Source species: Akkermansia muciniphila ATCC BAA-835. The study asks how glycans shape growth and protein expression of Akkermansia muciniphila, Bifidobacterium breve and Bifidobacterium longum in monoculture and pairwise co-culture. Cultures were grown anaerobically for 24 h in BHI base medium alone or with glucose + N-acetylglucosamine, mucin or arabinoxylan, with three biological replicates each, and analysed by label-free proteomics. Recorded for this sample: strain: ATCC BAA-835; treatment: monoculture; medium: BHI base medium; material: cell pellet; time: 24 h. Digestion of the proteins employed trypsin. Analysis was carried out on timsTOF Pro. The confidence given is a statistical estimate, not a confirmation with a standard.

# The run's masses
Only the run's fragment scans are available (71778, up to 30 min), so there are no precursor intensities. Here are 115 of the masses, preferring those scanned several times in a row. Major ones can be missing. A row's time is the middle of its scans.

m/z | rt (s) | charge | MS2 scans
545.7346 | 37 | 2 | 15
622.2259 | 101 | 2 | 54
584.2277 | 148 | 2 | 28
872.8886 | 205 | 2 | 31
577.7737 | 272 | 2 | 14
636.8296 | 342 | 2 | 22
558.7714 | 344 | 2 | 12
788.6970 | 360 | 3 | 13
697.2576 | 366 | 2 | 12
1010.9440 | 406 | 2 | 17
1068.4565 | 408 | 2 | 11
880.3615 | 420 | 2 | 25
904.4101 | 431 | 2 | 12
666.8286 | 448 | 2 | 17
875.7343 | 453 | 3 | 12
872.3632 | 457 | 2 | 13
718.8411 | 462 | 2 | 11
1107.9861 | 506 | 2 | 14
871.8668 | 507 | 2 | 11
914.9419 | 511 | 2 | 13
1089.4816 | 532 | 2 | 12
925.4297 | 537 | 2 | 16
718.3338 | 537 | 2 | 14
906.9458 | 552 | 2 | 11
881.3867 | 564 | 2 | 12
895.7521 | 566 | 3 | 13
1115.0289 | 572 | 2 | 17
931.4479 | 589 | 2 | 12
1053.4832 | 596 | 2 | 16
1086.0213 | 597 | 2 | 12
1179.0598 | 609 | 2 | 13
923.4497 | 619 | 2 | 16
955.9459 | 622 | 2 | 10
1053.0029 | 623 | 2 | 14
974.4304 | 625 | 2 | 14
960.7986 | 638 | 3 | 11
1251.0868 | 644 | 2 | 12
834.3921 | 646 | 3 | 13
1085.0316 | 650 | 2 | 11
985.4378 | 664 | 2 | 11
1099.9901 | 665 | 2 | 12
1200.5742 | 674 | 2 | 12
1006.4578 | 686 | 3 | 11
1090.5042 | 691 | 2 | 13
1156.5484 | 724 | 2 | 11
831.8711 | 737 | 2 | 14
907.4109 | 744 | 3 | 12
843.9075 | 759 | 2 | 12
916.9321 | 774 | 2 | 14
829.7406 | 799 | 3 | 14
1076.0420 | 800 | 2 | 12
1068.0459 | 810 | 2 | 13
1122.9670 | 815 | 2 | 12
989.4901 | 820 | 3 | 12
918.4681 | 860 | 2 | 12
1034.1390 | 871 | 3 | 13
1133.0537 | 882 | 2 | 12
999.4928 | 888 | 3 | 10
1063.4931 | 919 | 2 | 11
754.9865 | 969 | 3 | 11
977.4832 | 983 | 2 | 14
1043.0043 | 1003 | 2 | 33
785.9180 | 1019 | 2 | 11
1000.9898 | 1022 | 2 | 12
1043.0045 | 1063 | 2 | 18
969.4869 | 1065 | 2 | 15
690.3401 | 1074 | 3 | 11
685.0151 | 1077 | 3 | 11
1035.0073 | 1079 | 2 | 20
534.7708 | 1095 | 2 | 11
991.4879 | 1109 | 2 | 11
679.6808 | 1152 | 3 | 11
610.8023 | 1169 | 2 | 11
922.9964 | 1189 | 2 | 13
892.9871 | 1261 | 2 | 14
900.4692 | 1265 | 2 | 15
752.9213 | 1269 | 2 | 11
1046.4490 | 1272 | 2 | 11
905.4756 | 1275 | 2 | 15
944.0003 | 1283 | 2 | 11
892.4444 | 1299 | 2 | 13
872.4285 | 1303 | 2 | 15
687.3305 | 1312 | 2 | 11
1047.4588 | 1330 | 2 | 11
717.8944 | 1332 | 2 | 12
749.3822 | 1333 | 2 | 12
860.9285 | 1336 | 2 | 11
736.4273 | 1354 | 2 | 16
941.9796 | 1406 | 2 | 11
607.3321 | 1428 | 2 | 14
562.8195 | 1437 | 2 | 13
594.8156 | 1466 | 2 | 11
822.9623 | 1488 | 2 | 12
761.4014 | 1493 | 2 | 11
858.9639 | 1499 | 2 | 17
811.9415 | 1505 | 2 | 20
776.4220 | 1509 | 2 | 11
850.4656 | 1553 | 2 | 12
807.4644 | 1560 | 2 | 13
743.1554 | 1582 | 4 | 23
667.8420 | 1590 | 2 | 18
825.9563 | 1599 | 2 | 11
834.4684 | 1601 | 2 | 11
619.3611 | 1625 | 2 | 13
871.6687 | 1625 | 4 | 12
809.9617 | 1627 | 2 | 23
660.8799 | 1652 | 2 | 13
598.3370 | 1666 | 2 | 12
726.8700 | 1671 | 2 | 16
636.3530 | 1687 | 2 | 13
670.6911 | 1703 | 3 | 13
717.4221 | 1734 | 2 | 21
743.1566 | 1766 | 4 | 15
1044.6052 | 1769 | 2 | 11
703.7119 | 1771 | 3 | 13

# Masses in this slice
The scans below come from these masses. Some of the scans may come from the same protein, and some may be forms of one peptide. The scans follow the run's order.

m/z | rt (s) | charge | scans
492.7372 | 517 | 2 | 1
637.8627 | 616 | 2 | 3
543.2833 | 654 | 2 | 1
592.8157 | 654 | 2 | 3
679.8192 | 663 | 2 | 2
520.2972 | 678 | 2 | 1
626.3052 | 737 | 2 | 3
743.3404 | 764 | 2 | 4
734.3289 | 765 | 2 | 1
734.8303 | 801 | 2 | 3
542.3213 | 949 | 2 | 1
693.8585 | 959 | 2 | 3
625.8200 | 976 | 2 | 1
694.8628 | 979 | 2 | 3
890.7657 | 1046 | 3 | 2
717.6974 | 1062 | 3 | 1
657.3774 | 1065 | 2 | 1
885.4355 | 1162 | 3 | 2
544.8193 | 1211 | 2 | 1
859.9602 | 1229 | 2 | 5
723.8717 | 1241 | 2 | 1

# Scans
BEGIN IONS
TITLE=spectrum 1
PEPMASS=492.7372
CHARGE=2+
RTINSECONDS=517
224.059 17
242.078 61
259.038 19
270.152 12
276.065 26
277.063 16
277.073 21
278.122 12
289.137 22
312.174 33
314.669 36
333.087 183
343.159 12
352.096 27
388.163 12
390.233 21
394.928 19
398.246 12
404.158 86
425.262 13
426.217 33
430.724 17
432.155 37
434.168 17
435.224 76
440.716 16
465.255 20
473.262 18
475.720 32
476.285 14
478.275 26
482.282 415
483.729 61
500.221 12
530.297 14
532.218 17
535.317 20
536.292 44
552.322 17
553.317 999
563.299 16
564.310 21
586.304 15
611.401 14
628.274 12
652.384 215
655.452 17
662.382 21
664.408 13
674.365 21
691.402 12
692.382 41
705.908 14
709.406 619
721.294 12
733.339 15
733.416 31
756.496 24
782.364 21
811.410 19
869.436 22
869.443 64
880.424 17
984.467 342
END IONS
Identified fragments: [(312.174, "y_2"), (425.262, "y_3"), (482.282, "y_4"), (553.317, "y_5"), (652.384, "y_6"), (709.406, "y_7"), (869.443, "y_8"), (435.224, "y_8 2+"), (276.065, "b_2"), (333.087, "b_3"), (432.155, "b_4"), (465.255, "y_4-NH3"), (536.292, "y_5-NH3"), (692.382, "y_7-NH3"), (404.158, "a_4"), (483.729, "parent-H2O 2+"), (984.467, "parent"), (388.163, "internal C[+57.0215]GVA")]
Assignment: DC[+57.0215]GVAGLHR (high)

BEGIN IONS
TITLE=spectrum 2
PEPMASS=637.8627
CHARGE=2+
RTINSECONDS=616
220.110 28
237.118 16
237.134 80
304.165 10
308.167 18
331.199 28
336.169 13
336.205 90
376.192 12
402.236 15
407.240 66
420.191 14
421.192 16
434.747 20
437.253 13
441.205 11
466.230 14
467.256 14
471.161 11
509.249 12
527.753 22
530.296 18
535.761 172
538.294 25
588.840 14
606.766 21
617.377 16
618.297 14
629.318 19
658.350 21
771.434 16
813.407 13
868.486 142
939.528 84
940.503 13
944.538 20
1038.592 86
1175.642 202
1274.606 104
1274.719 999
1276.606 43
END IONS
Identified fragments: [(331.199, "y_3"), (402.236, "y_4"), (530.296, "y_5"), (658.350, "y_6"), (771.434, "y_7"), (868.486, "y_8"), (434.747, "y_8 2+"), (939.528, "y_9"), (1038.592, "y_10"), (1175.642, "y_11"), (237.134, "b_2"), (336.205, "b_3"), (407.240, "b_4"), (617.377, "b_6"), (437.253, "b_8 2+"), (944.538, "b_9"), (1274.719, "parent")]
Assignment: VHVAPLQQAPSK (high)

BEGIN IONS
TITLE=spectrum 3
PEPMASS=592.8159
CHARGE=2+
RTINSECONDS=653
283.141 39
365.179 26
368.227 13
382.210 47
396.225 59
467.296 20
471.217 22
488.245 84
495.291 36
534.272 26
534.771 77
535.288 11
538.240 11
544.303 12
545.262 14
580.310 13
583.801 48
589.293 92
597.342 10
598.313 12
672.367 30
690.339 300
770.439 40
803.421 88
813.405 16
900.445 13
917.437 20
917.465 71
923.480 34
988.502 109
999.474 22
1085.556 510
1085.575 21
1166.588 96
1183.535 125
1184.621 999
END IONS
Identified fragments: [(488.245, "y_4"), (589.293, "y_5"), (690.339, "y_6"), (803.421, "y_7"), (917.465, "y_8"), (988.502, "y_9"), (1085.556, "y_10"), (382.210, "b_4"), (495.291, "b_5"), (923.480, "b_9"), (471.217, "y_4-NH3"), (900.445, "y_8-NH3"), (534.272, "y_10-H2O 2+"), (534.771, "y_10-NH3 2+"), (365.179, "b_4-NH3"), (467.296, "a_5"), (1184.621, "parent"), (283.141, "internal PAN"), (396.225, "internal PANL"), (598.313, "internal PANLTT")]
Assignment: VPANLTTPESR (high)

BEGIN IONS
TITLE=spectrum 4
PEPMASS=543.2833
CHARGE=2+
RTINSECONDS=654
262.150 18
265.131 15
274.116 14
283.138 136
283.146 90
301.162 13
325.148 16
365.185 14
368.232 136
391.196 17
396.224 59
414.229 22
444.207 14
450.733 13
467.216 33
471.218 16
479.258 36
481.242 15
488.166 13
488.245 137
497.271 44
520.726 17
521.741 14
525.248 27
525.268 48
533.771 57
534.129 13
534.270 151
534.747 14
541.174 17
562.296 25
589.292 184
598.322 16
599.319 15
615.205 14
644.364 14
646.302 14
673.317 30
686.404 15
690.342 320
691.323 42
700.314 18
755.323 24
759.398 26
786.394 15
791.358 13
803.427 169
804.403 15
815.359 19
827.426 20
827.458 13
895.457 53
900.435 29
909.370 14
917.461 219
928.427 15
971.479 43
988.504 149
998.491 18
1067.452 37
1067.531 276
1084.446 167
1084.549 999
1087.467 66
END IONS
Against scan 3, the neutral mass is about 99.07 Da lighter. Shared peaks include scan 3's y_4, y_5, y_6, y_7, y_8 and y_9. Shifted by that mass: scan 3's b_4 to 283.138 (b_3 here), b_5 to 396.224 (b_4 here).
Identified fragments: [(262.150, "y_2"), (391.196, "y_3"), (488.245, "y_4"), (589.292, "y_5"), (690.342, "y_6"), (803.427, "y_7"), (917.461, "y_8"), (988.504, "y_9"), (283.138, "b_3"), (396.224, "b_4"), (497.271, "b_5"), (598.322, "b_6"), (471.218, "y_4-NH3"), (673.317, "y_6-NH3"), (786.394, "y_7-NH3"), (900.435, "y_8-NH3"), (971.479, "y_9-NH3"), (265.131, "b_3-H2O"), (479.258, "b_5-H2O"), (534.270, "parent-H2O 2+")]
Assignment: PANLTTPESR (high)

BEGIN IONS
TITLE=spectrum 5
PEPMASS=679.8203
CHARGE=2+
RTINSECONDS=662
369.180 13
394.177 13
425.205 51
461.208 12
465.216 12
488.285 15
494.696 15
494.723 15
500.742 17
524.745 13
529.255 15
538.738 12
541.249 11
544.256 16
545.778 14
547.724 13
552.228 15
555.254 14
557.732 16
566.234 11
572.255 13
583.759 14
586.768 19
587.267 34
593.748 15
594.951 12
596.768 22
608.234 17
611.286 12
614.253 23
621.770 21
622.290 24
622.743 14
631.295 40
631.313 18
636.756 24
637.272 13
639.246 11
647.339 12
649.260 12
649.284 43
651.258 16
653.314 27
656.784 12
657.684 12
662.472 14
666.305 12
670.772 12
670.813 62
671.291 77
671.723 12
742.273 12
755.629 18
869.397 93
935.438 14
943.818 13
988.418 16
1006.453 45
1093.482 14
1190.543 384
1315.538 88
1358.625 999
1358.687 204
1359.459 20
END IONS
Identified fragments: [(653.314, "y_5"), (869.397, "y_7"), (1006.453, "y_8"), (1093.482, "y_9"), (1190.543, "y_10"), (631.295, "y_11 2+"), (494.723, "y_8-H2O 2+"), (538.738, "y_9-NH3 2+"), (586.768, "y_10-H2O 2+"), (587.267, "y_10-NH3 2+"), (622.290, "y_11-H2O 2+"), (583.759, "b_11-H2O 2+"), (670.813, "parent-H2O 2+"), (1358.625, "parent")]
Assignment: PAPSHTDIDYSR (high)

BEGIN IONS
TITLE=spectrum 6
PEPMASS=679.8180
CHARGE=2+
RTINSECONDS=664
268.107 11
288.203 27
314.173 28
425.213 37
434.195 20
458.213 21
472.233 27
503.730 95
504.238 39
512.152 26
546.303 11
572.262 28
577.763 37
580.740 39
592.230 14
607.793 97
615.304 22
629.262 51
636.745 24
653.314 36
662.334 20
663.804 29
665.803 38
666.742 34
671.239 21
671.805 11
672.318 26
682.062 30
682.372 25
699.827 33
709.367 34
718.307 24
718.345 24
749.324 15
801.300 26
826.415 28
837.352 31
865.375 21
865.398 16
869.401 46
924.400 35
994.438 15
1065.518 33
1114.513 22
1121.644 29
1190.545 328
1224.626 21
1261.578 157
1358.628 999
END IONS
Same precursor as scan 5 and at about the same time. Shared peaks include that scan's y_5, y_7 and y_10.
Identified fragments: [(425.213, "y_3"), (653.314, "y_5"), (869.401, "y_7"), (503.730, "y_8 2+"), (1190.545, "y_10"), (1261.578, "y_11"), (472.233, "b_5-H2O"), (1358.628, "parent")]
Assignment: PAPSHTDIDYSR (high)

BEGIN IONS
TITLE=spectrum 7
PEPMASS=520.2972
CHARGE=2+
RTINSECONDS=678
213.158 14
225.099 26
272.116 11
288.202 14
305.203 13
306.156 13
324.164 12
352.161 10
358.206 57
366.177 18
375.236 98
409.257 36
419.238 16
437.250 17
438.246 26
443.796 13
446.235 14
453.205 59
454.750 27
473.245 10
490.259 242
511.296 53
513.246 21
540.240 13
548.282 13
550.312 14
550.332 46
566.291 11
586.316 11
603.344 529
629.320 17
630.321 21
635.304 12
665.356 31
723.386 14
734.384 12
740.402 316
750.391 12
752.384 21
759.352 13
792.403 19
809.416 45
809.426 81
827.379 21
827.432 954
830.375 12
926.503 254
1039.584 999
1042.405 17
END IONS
Identified fragments: [(288.202, "y_2"), (375.236, "y_3"), (490.259, "y_4"), (603.344, "y_5"), (740.402, "y_6"), (827.432, "y_7"), (926.503, "y_8"), (213.158, "b_2"), (437.250, "b_4"), (550.332, "b_5"), (665.356, "b_6"), (752.384, "b_7"), (358.206, "y_3-NH3"), (586.316, "y_5-NH3"), (809.426, "y_7-H2O"), (454.750, "y_8-H2O 2+"), (419.238, "b_4-H2O"), (734.384, "b_7-H2O"), (409.257, "a_4"), (511.296, "parent-H2O 2+"), (1039.584, "parent"), (225.099, "internal SH"), (306.156, "internal VSH-H2O"), (324.164, "internal VSH"), (366.177, "internal HLD"), (453.205, "internal SHLD")]
Assignment: LVSHLDSIR (high)

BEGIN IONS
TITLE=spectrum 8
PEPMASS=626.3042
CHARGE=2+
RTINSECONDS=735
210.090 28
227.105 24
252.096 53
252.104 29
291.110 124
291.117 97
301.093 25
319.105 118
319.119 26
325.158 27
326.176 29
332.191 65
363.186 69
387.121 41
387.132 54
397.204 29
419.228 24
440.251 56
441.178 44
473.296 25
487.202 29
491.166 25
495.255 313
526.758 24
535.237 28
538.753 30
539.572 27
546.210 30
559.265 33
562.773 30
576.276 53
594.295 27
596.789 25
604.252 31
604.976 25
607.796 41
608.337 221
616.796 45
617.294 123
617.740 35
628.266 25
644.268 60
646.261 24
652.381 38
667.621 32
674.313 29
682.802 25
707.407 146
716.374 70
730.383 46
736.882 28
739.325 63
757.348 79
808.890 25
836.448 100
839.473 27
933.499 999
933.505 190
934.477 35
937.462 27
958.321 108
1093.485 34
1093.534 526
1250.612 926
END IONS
Identified fragments: [(332.191, "y_4"), (495.255, "y_5"), (608.337, "y_6"), (707.407, "y_7"), (836.448, "y_8"), (933.505, "y_9"), (1093.534, "y_10"), (319.105, "b_3"), (644.268, "b_6"), (757.348, "b_7"), (538.753, "y_10-NH3 2+"), (301.093, "b_3-H2O"), (291.110, "a_3"), (617.294, "parent-H2O 2+"), (387.132, "internal C[+57.0215]PE")]
Assignment: TGC[+57.0215]PEVIYGAGK (high)

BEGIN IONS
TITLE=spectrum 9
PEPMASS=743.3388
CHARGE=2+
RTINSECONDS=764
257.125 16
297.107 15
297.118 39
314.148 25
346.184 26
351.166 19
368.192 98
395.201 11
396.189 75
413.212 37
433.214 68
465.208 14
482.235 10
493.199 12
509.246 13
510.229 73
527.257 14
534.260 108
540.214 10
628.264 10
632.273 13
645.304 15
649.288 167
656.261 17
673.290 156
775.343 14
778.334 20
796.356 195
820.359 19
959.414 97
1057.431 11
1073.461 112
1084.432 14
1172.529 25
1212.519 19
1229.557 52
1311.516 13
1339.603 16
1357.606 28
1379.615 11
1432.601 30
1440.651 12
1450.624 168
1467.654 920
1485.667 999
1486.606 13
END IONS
Identified fragments: [(346.184, "y_3"), (433.214, "y_4"), (534.260, "y_5"), (649.288, "y_6"), (796.356, "y_7"), (959.414, "y_8"), (1073.461, "y_9"), (1172.529, "y_10"), (1229.557, "y_11"), (1357.606, "y_12"), (257.125, "b_2"), (314.148, "b_3"), (413.212, "b_4"), (527.257, "b_5"), (632.273, "y_6-NH3"), (778.334, "y_7-H2O"), (1212.519, "y_11-NH3"), (1339.603, "y_12-H2O"), (297.118, "b_3-NH3"), (395.201, "b_4-H2O"), (396.189, "b_4-NH3"), (509.246, "b_5-H2O"), (510.229, "b_5-NH3"), (673.290, "b_6-NH3"), (820.359, "b_7-NH3"), (1485.667, "parent")]
Assignment: QQGVNYFDTSGNR (high)

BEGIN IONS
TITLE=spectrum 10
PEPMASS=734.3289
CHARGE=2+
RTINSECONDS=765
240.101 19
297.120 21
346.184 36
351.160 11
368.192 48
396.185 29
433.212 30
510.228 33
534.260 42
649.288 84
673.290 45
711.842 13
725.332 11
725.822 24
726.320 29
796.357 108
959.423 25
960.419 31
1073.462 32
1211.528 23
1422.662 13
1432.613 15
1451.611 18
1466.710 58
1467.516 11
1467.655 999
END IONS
Identified fragments: none made
Assignment: no reliable match

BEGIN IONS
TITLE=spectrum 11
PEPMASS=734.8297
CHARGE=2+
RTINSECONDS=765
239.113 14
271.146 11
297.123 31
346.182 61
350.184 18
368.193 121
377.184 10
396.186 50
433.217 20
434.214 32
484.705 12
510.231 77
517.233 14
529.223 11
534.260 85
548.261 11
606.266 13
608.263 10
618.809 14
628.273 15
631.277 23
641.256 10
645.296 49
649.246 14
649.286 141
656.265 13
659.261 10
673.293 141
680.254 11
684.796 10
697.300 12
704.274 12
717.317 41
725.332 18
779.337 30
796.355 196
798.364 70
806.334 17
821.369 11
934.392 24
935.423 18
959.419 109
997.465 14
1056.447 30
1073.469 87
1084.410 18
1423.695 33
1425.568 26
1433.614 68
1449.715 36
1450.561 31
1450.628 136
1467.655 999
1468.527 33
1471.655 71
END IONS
Compared with scan 9, this peptide measures about 17.02 Da lighter. Shared peaks include scan 9's y_3, y_4, y_5, y_6, y_7, y_8 and y_9. Shifted by that mass: scan 9's b_3 to 297.123, b_4 to 396.186, b_5 to 510.231.
Identified fragments: [(346.182, "y_3"), (433.217, "y_4"), (534.260, "y_5"), (649.286, "y_6"), (796.355, "y_7"), (959.419, "y_8"), (1073.469, "y_9"), (297.123, "b_3"), (396.186, "b_4"), (510.231, "b_5"), (673.293, "b_6"), (517.233, "y_5-NH3"), (631.277, "y_6-H2O"), (779.337, "y_7-NH3"), (1056.447, "y_9-NH3"), (606.266, "y_11-H2O 2+"), (656.265, "b_6-NH3"), (368.193, "a_4"), (645.296, "a_6"), (377.184, "internal VNY")]
Assignment: [-17.0265]-QQGVNYFDTSGNR (fairly high)

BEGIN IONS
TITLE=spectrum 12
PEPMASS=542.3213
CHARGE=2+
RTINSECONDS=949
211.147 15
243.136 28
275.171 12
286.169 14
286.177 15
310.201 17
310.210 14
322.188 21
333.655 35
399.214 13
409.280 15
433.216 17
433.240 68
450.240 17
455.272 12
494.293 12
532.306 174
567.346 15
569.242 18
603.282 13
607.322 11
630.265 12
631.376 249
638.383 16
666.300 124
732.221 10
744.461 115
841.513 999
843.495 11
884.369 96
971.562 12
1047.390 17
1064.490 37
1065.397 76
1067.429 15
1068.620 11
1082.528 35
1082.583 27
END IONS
Identified fragments: [(275.171, "y_3"), (433.240, "y_5"), (532.306, "y_6"), (631.376, "y_7"), (744.461, "y_8"), (841.513, "y_9"), (243.136, "b_2"), (286.177, "internal VVS"), (310.210, "internal PLV"), (409.280, "internal PLVV"), (567.346, "internal PLVVSA")]
Assignment: LEPLVVSAAGK (high)

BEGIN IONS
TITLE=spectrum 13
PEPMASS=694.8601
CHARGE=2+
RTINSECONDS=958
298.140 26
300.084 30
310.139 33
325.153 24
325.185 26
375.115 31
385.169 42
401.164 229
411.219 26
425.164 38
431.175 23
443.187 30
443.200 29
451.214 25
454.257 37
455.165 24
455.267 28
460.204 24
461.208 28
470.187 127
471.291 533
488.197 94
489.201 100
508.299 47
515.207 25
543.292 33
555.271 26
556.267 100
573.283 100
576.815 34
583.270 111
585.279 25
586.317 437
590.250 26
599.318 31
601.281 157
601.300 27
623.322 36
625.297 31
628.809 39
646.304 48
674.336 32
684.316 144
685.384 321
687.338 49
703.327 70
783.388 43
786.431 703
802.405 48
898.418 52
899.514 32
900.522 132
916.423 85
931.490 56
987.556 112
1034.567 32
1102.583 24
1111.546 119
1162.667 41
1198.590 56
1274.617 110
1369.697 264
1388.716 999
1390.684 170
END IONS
Identified fragments: [(471.291, "y_4"), (586.317, "y_5"), (685.384, "y_6"), (786.431, "y_7"), (899.514, "y_8"), (401.164, "b_4"), (488.197, "b_5"), (601.281, "b_6"), (916.423, "b_9"), (1198.590, "y_11-H2O"), (470.187, "b_5-H2O"), (583.270, "b_6-H2O"), (684.316, "b_7-H2O"), (783.388, "b_8-H2O"), (898.418, "b_9-H2O"), (460.204, "a_5"), (573.283, "a_6"), (325.185, "internal PNL"), (375.115, "internal GDDS"), (431.175, "internal DDSL"), (900.522, "y_8 iso1")]
Assignment: LGDDSLTVDPNLK at M+2 (high)

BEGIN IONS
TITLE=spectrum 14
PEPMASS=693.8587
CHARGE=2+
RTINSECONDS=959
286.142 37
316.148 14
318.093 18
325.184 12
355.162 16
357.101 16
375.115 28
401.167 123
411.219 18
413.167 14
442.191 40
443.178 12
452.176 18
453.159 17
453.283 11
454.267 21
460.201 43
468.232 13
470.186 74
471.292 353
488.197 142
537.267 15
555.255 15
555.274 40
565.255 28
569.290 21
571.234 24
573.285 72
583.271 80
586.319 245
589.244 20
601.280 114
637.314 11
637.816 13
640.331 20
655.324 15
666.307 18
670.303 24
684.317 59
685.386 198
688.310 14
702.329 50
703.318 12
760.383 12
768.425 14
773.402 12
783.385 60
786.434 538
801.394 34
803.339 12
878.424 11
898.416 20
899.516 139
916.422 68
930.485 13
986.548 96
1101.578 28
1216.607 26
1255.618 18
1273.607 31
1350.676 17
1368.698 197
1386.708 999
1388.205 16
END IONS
Identified fragments: [(471.292, "y_4"), (586.319, "y_5"), (685.386, "y_6"), (786.434, "y_7"), (899.516, "y_8"), (986.548, "y_9"), (1101.578, "y_10"), (1216.607, "y_11"), (637.314, "y_12 2+"), (286.142, "b_3"), (401.167, "b_4"), (488.197, "b_5"), (601.280, "b_6"), (702.329, "b_7"), (801.394, "b_8"), (916.422, "b_9"), (453.283, "y_4-H2O"), (454.267, "y_4-NH3"), (569.290, "y_5-NH3"), (768.425, "y_7-H2O"), (1255.618, "y_12-H2O"), (470.186, "b_5-H2O"), (583.271, "b_6-H2O"), (684.317, "b_7-H2O"), (783.385, "b_8-H2O"), (898.416, "b_9-H2O"), (460.201, "a_5"), (573.285, "a_6"), (773.402, "a_8"), (1386.708, "parent"), (316.148, "internal DSL"), (318.093, "internal DDS"), (325.184, "internal PNL"), (375.115, "internal GDDS"), (637.816, "y_12 2+ iso1")]
Assignment: LGDDSLTVDPNLK (high)

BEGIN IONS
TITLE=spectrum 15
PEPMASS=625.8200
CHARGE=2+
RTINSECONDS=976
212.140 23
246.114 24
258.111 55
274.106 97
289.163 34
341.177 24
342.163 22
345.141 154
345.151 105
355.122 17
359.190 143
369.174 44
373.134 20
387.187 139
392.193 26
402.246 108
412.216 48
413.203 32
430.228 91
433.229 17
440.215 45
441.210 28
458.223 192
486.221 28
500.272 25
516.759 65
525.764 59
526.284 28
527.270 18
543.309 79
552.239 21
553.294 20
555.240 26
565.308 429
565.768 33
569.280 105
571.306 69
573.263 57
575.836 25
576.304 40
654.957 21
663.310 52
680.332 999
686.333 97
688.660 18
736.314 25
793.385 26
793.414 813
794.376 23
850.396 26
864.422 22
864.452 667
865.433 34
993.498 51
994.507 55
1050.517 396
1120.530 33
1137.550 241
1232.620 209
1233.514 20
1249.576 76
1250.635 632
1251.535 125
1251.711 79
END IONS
Identified fragments: [(289.163, "y_2"), (402.246, "y_3"), (565.308, "y_4"), (680.332, "y_5"), (793.414, "y_6"), (864.452, "y_7"), (993.498, "y_8"), (1050.517, "y_9"), (525.764, "y_9 2+"), (1137.550, "y_10"), (569.280, "y_10 2+"), (387.187, "b_4"), (458.223, "b_5"), (571.306, "b_6"), (686.333, "b_7"), (663.310, "y_5-NH3"), (516.759, "y_9-H2O 2+"), (1120.530, "y_10-NH3"), (369.174, "b_4-H2O"), (440.215, "b_5-H2O"), (553.294, "b_6-H2O"), (359.190, "a_4"), (430.228, "a_5"), (543.309, "a_6"), (1250.635, "parent"), (345.141, "internal SGEA"), (994.507, "y_8 iso1")]
Assignment: LSGEALDYLNR (high)

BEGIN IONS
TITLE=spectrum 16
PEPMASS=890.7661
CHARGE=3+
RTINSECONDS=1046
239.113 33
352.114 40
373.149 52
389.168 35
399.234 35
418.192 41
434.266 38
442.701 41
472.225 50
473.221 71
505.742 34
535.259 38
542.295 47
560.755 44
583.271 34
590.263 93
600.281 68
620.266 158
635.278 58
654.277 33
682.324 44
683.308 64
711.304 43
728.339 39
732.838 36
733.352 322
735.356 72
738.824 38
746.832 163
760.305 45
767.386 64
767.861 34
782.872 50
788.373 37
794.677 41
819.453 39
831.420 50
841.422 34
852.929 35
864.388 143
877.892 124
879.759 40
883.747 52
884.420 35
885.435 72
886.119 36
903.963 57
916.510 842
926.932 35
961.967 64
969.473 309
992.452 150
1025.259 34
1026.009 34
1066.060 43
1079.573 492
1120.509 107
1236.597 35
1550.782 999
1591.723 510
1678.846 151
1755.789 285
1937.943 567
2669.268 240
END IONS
Identified fragments: [(434.266, "y_4"), (819.453, "y_8"), (916.510, "y_9"), (1079.573, "y_10"), (1550.782, "y_14"), (1678.846, "y_15"), (903.963, "y_16 2+"), (1937.943, "y_17"), (969.473, "y_17 2+"), (1026.009, "y_18 2+"), (620.266, "b_5"), (733.352, "b_6"), (864.388, "b_7"), (992.452, "b_8"), (1120.509, "b_9"), (1591.723, "b_13"), (767.386, "y_14-NH3 2+"), (831.420, "y_15-NH3 2+"), (472.225, "internal PM[+15.9949]QV")]
Assignment: AQYQEIMQQPM[+15.9949]QVYPGSQLTVSK (fairly high)

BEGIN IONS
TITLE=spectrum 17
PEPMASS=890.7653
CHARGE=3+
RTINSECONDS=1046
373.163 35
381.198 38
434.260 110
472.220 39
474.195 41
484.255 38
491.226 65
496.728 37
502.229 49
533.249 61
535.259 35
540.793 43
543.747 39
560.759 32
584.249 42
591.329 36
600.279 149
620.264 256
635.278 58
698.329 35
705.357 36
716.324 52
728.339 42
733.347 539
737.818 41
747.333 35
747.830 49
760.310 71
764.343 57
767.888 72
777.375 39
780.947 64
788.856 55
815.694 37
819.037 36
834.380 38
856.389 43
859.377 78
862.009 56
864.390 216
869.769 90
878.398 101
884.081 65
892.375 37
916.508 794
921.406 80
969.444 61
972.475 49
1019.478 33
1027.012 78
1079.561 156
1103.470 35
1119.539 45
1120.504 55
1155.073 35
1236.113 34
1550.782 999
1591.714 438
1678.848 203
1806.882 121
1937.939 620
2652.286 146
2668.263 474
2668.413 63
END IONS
The same precursor as scan 16 and at about the same time. Recurring here: scan 16's b_9, b_13, y_4, y_9, y_10, y_14, y_15 and y_17.
Identified fragments: [(434.260, "y_4"), (916.508, "y_9"), (1079.561, "y_10"), (1550.782, "y_14"), (1678.848, "y_15"), (1806.882, "y_16"), (1937.939, "y_17"), (491.226, "b_4"), (620.264, "b_5"), (733.347, "b_6"), (864.390, "b_7"), (1120.504, "b_9"), (1591.714, "b_13"), (474.195, "b_4-NH3"), (716.324, "b_6-NH3"), (1103.470, "b_9-NH3"), (705.357, "a_6"), (472.220, "internal PM[+15.9949]QV"), (502.229, "internal QEIM")]
Assignment: AQYQEIMQQPM[+15.9949]QVYPGSQLTVSK (fairly high)

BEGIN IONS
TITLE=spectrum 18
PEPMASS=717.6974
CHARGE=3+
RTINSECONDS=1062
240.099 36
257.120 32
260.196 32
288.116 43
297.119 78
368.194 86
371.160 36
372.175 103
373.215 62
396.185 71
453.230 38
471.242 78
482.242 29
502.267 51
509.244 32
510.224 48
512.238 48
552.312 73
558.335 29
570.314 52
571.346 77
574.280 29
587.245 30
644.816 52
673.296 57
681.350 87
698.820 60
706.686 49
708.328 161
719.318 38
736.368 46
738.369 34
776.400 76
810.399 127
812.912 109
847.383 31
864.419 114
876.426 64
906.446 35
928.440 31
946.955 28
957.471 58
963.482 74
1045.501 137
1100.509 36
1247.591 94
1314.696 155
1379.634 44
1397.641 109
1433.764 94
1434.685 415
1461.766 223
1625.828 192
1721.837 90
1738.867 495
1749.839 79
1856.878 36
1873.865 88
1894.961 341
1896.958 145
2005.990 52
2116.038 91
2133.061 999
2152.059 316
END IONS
Relative to scan 9, this peptide measures about 665.41 Da heavier. Shifted by that mass: scan 9's y_6 to 1314.696 (y_12 here), y_7 to 1461.766 (y_13 here), y_9 to 1738.867 (y_15 here), y_11 to 1894.961 (y_17 here).
Identified fragments: [(260.196, "y_2"), (571.346, "y_5"), (1314.696, "y_12"), (1461.766, "y_13"), (812.912, "y_14 2+"), (1738.867, "y_15"), (1894.961, "y_17"), (1721.837, "y_15-NH3"), (2005.990, "y_18-NH3"), (240.099, "b_2-NH3"), (297.119, "b_3-NH3"), (396.185, "b_4-NH3"), (509.244, "b_5-H2O"), (510.224, "b_5-NH3"), (673.296, "b_6-NH3"), (1873.865, "b_17-H2O")]
Assignment: QQGVNYFDTSGNRIPVDLK (fairly high)

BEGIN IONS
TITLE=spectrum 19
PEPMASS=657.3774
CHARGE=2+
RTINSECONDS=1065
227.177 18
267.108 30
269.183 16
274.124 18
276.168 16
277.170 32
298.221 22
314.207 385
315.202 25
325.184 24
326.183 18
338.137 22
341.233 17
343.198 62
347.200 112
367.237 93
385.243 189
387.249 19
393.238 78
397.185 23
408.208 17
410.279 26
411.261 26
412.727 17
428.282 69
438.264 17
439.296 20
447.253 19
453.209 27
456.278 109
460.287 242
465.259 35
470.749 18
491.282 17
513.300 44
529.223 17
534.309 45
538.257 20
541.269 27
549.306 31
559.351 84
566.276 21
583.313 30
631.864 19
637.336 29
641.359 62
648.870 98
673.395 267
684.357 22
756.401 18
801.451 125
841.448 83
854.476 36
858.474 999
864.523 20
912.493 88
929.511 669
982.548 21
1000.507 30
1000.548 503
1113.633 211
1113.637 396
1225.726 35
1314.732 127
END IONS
Identified fragments: [(276.168, "y_2"), (347.200, "y_3"), (460.287, "y_4"), (559.351, "y_5"), (673.395, "y_6"), (801.451, "y_7"), (858.474, "y_8"), (929.511, "y_9"), (465.259, "y_9 2+"), (1000.548, "y_10"), (1113.637, "y_11"), (314.207, "b_3"), (385.243, "b_4"), (456.278, "b_5"), (513.300, "b_6"), (641.359, "b_7"), (854.476, "b_9"), (841.448, "y_8-NH3"), (912.493, "y_9-NH3"), (982.548, "y_10-H2O"), (367.237, "b_4-H2O"), (438.264, "b_5-H2O"), (428.282, "a_5"), (648.870, "parent-NH3 2+")]
Assignment: SLLAAGQNVLATR (high)

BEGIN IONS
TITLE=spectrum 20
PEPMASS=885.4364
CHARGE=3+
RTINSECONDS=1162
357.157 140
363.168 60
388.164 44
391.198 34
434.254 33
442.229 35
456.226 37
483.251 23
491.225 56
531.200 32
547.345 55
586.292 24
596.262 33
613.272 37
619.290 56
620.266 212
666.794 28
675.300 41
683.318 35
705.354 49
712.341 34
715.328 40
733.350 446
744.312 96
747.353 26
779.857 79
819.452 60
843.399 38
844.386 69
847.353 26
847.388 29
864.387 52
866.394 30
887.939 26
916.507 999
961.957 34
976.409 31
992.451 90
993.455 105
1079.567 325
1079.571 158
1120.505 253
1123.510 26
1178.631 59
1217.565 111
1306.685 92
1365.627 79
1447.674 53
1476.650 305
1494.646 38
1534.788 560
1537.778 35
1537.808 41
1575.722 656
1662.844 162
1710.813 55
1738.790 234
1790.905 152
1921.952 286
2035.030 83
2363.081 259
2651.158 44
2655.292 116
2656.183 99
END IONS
Relative to scan 17, this peptide measures about 15.99 Da lighter. Shared peaks include that scan's b_4, b_5, b_6, b_7, b_9, y_4, y_9 and y_10. Shifted by that mass: that scan's b_13 to 1575.722, y_14 to 1534.788, y_15 to 1662.844, y_16 to 1790.905, y_17 to 1921.952.
Identified fragments: [(434.254, "y_4"), (547.345, "y_5"), (819.452, "y_8"), (916.507, "y_9"), (1079.571, "y_10"), (1178.631, "y_11"), (1306.685, "y_12"), (1534.788, "y_14"), (1662.844, "y_15"), (1790.905, "y_16"), (1921.952, "y_17"), (2035.030, "y_18"), (363.168, "b_3"), (491.225, "b_4"), (620.266, "b_5"), (733.350, "b_6"), (864.387, "b_7"), (992.451, "b_8"), (1120.505, "b_9"), (1217.565, "b_10"), (1476.650, "b_12"), (1575.722, "b_13"), (1738.790, "b_14"), (715.328, "b_6-H2O"), (847.353, "b_7-NH3"), (705.354, "a_6"), (357.157, "internal QPM"), (388.164, "internal MQQ"), (391.198, "internal QVY"), (456.226, "internal PMQV"), (619.290, "internal PMQVY"), (993.455, "b_8 iso1")]
Assignment: AQYQEIMQQPMQVYPGSQLTVSK (high)

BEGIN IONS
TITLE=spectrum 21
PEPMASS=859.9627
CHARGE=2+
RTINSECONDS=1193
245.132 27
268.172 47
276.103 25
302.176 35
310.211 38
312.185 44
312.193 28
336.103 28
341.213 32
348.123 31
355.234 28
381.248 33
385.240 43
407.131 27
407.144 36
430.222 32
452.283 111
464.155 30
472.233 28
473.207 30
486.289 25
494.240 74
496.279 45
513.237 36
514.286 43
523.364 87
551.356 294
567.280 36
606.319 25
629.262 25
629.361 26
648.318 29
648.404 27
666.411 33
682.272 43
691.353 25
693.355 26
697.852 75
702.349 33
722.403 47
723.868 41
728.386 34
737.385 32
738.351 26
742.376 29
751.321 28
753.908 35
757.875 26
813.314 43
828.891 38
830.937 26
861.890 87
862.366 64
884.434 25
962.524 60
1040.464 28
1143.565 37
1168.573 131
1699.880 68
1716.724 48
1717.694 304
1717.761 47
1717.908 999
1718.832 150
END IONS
Identified fragments: [(1168.573, "y_11"), (381.248, "b_4"), (452.283, "b_5"), (551.356, "b_6"), (648.404, "b_7")]
Assignment: APVIAVPTSVGYGANFR (very low)

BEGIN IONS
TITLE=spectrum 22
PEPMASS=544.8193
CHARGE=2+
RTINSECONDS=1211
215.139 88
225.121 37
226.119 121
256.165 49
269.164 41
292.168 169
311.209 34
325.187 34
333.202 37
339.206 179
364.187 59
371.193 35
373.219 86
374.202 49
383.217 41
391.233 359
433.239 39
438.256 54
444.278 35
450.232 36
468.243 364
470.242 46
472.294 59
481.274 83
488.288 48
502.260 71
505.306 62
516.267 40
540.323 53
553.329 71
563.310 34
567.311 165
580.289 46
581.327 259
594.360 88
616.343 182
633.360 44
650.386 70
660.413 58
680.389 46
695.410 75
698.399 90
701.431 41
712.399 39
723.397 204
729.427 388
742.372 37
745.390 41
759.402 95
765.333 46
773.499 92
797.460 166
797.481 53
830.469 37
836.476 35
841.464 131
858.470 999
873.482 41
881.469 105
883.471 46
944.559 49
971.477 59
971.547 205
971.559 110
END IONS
Identified fragments: [(698.399, "y_6"), (797.481, "y_7"), (292.168, "b_2"), (391.233, "b_3"), (488.288, "b_4"), (616.343, "b_5"), (729.427, "b_6"), (858.470, "b_7"), (971.559, "b_8"), (680.389, "y_6-H2O"), (373.219, "b_3-H2O"), (374.202, "b_3-NH3"), (712.399, "b_6-NH3"), (701.431, "a_6"), (830.469, "a_7"), (325.187, "internal VPQ"), (371.193, "internal QLE"), (468.243, "internal PQLE"), (581.327, "internal PQLEI")]
Assignment: YKVPQLEIV (high)

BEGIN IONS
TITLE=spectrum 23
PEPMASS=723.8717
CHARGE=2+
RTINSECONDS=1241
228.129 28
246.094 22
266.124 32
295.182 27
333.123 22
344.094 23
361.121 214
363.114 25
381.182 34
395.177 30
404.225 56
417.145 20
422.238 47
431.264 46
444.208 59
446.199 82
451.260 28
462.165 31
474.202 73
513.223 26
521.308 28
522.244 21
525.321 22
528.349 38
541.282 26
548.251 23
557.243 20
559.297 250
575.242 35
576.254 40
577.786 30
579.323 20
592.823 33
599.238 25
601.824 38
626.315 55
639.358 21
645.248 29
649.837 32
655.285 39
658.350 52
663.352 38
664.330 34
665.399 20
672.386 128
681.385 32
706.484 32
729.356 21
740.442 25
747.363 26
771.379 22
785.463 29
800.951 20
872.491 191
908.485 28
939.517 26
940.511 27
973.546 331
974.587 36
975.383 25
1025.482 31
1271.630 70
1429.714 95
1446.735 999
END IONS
Identified fragments: [(422.238, "y_3"), (559.297, "y_4"), (672.386, "y_5"), (785.463, "y_6"), (872.491, "y_7"), (973.546, "y_8"), (658.350, "y_11 2+"), (246.094, "b_2"), (361.121, "b_3"), (474.202, "b_4"), (575.242, "b_5"), (404.225, "y_3-H2O"), (541.282, "y_4-H2O"), (592.823, "y_10-NH3 2+"), (649.837, "y_11-NH3 2+"), (344.094, "b_3-NH3"), (557.243, "b_5-H2O"), (645.248, "b_6-NH3"), (333.123, "a_3"), (1446.735, "parent"), (444.208, "internal NDIT")]
Assignment: MNDITSILHQFK (high)

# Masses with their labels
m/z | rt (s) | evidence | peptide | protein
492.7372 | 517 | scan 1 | DC[+57.0215]GVAGLHR | NCAIR mutase (PurE)-related protein-like protein (B2ULM7)
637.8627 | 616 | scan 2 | VHVAPLQQAPSK | Sodium ion-translocating decarboxylase, beta subunit (B2UM99)
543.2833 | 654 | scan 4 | PANLTTPESR | Sodium ion-translocating decarboxylase, beta subunit (B2UM99)
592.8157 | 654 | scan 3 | VPANLTTPESR | Sodium ion-translocating decarboxylase, beta subunit (B2UM99)
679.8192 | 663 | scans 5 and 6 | PAPSHTDIDYSR | NCAIR mutase (PurE)-related protein-like protein (B2ULM7)
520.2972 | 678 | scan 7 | LVSHLDSIR | NCAIR mutase (PurE)-related protein-like protein (B2ULM7)
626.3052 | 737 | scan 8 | TGC[+57.0215]PEVIYGAGK | NCAIR mutase (PurE)-related protein-like protein (B2ULM7)
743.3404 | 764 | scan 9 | QQGVNYFDTSGNR | Sodium ion-translocating decarboxylase, beta subunit (B2UM99)
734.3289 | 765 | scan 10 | unknown | -
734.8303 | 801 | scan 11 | [-17.0265]-QQGVNYFDTSGNR | Sodium ion-translocating decarboxylase, beta subunit (B2UM99)
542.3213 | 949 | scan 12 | LEPLVVSAAGK | Sodium ion-translocating decarboxylase, beta subunit (B2UM99)
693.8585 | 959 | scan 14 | LGDDSLTVDPNLK | Sodium ion-translocating decarboxylase, beta subunit (B2UM99)
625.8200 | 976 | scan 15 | LSGEALDYLNR | NCAIR mutase (PurE)-related protein-like protein (B2ULM7)
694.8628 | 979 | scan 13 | LGDDSLTVDPNLK at M+2 | Sodium ion-translocating decarboxylase, beta subunit (B2UM99)
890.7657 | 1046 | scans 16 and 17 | AQYQEIMQQPM[+15.9949]QVYPGSQLTVSK | Sodium ion-translocating decarboxylase, beta subunit (B2UM99)
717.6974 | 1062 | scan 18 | QQGVNYFDTSGNRIPVDLK | Sodium ion-translocating decarboxylase, beta subunit (B2UM99)
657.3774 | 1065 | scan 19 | SLLAAGQNVLATR | NCAIR mutase (PurE)-related protein-like protein (B2ULM7)
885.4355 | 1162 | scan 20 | AQYQEIMQQPMQVYPGSQLTVSK | Sodium ion-translocating decarboxylase, beta subunit (B2UM99)
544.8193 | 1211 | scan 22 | YKVPQLEIV | CSN1S1 of Bos taurus, a contaminant
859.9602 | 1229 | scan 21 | APVIAVPTSVGYGANFR (only a guess) | NCAIR mutase (PurE)-related protein-like protein (B2ULM7), if the peptide is right
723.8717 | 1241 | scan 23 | MNDITSILHQFK | NCAIR mutase (PurE)-related protein-like protein (B2ULM7)

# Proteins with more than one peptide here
- Scans 1, 5, 6, 7, 8, 15, 19 and 23: 7 peptides of NCAIR mutase (PurE)-related protein-like protein (Amuc_1594, B2ULM7). These scans cover residues 1-12, 31-42, 46-57, 68-91 and 151-168 of its 251 residues. Scan 21 may belong here too.
- Scans 2, 3, 4, 9, 11, 12, 13, 14, 16, 17, 18 and 20: 8 peptides of Sodium ion-translocating decarboxylase, beta subunit (Amuc_0204, B2UM99). These scans cover residues 95-140, 158-170, 198-216 and 220-230 of its 554 residues.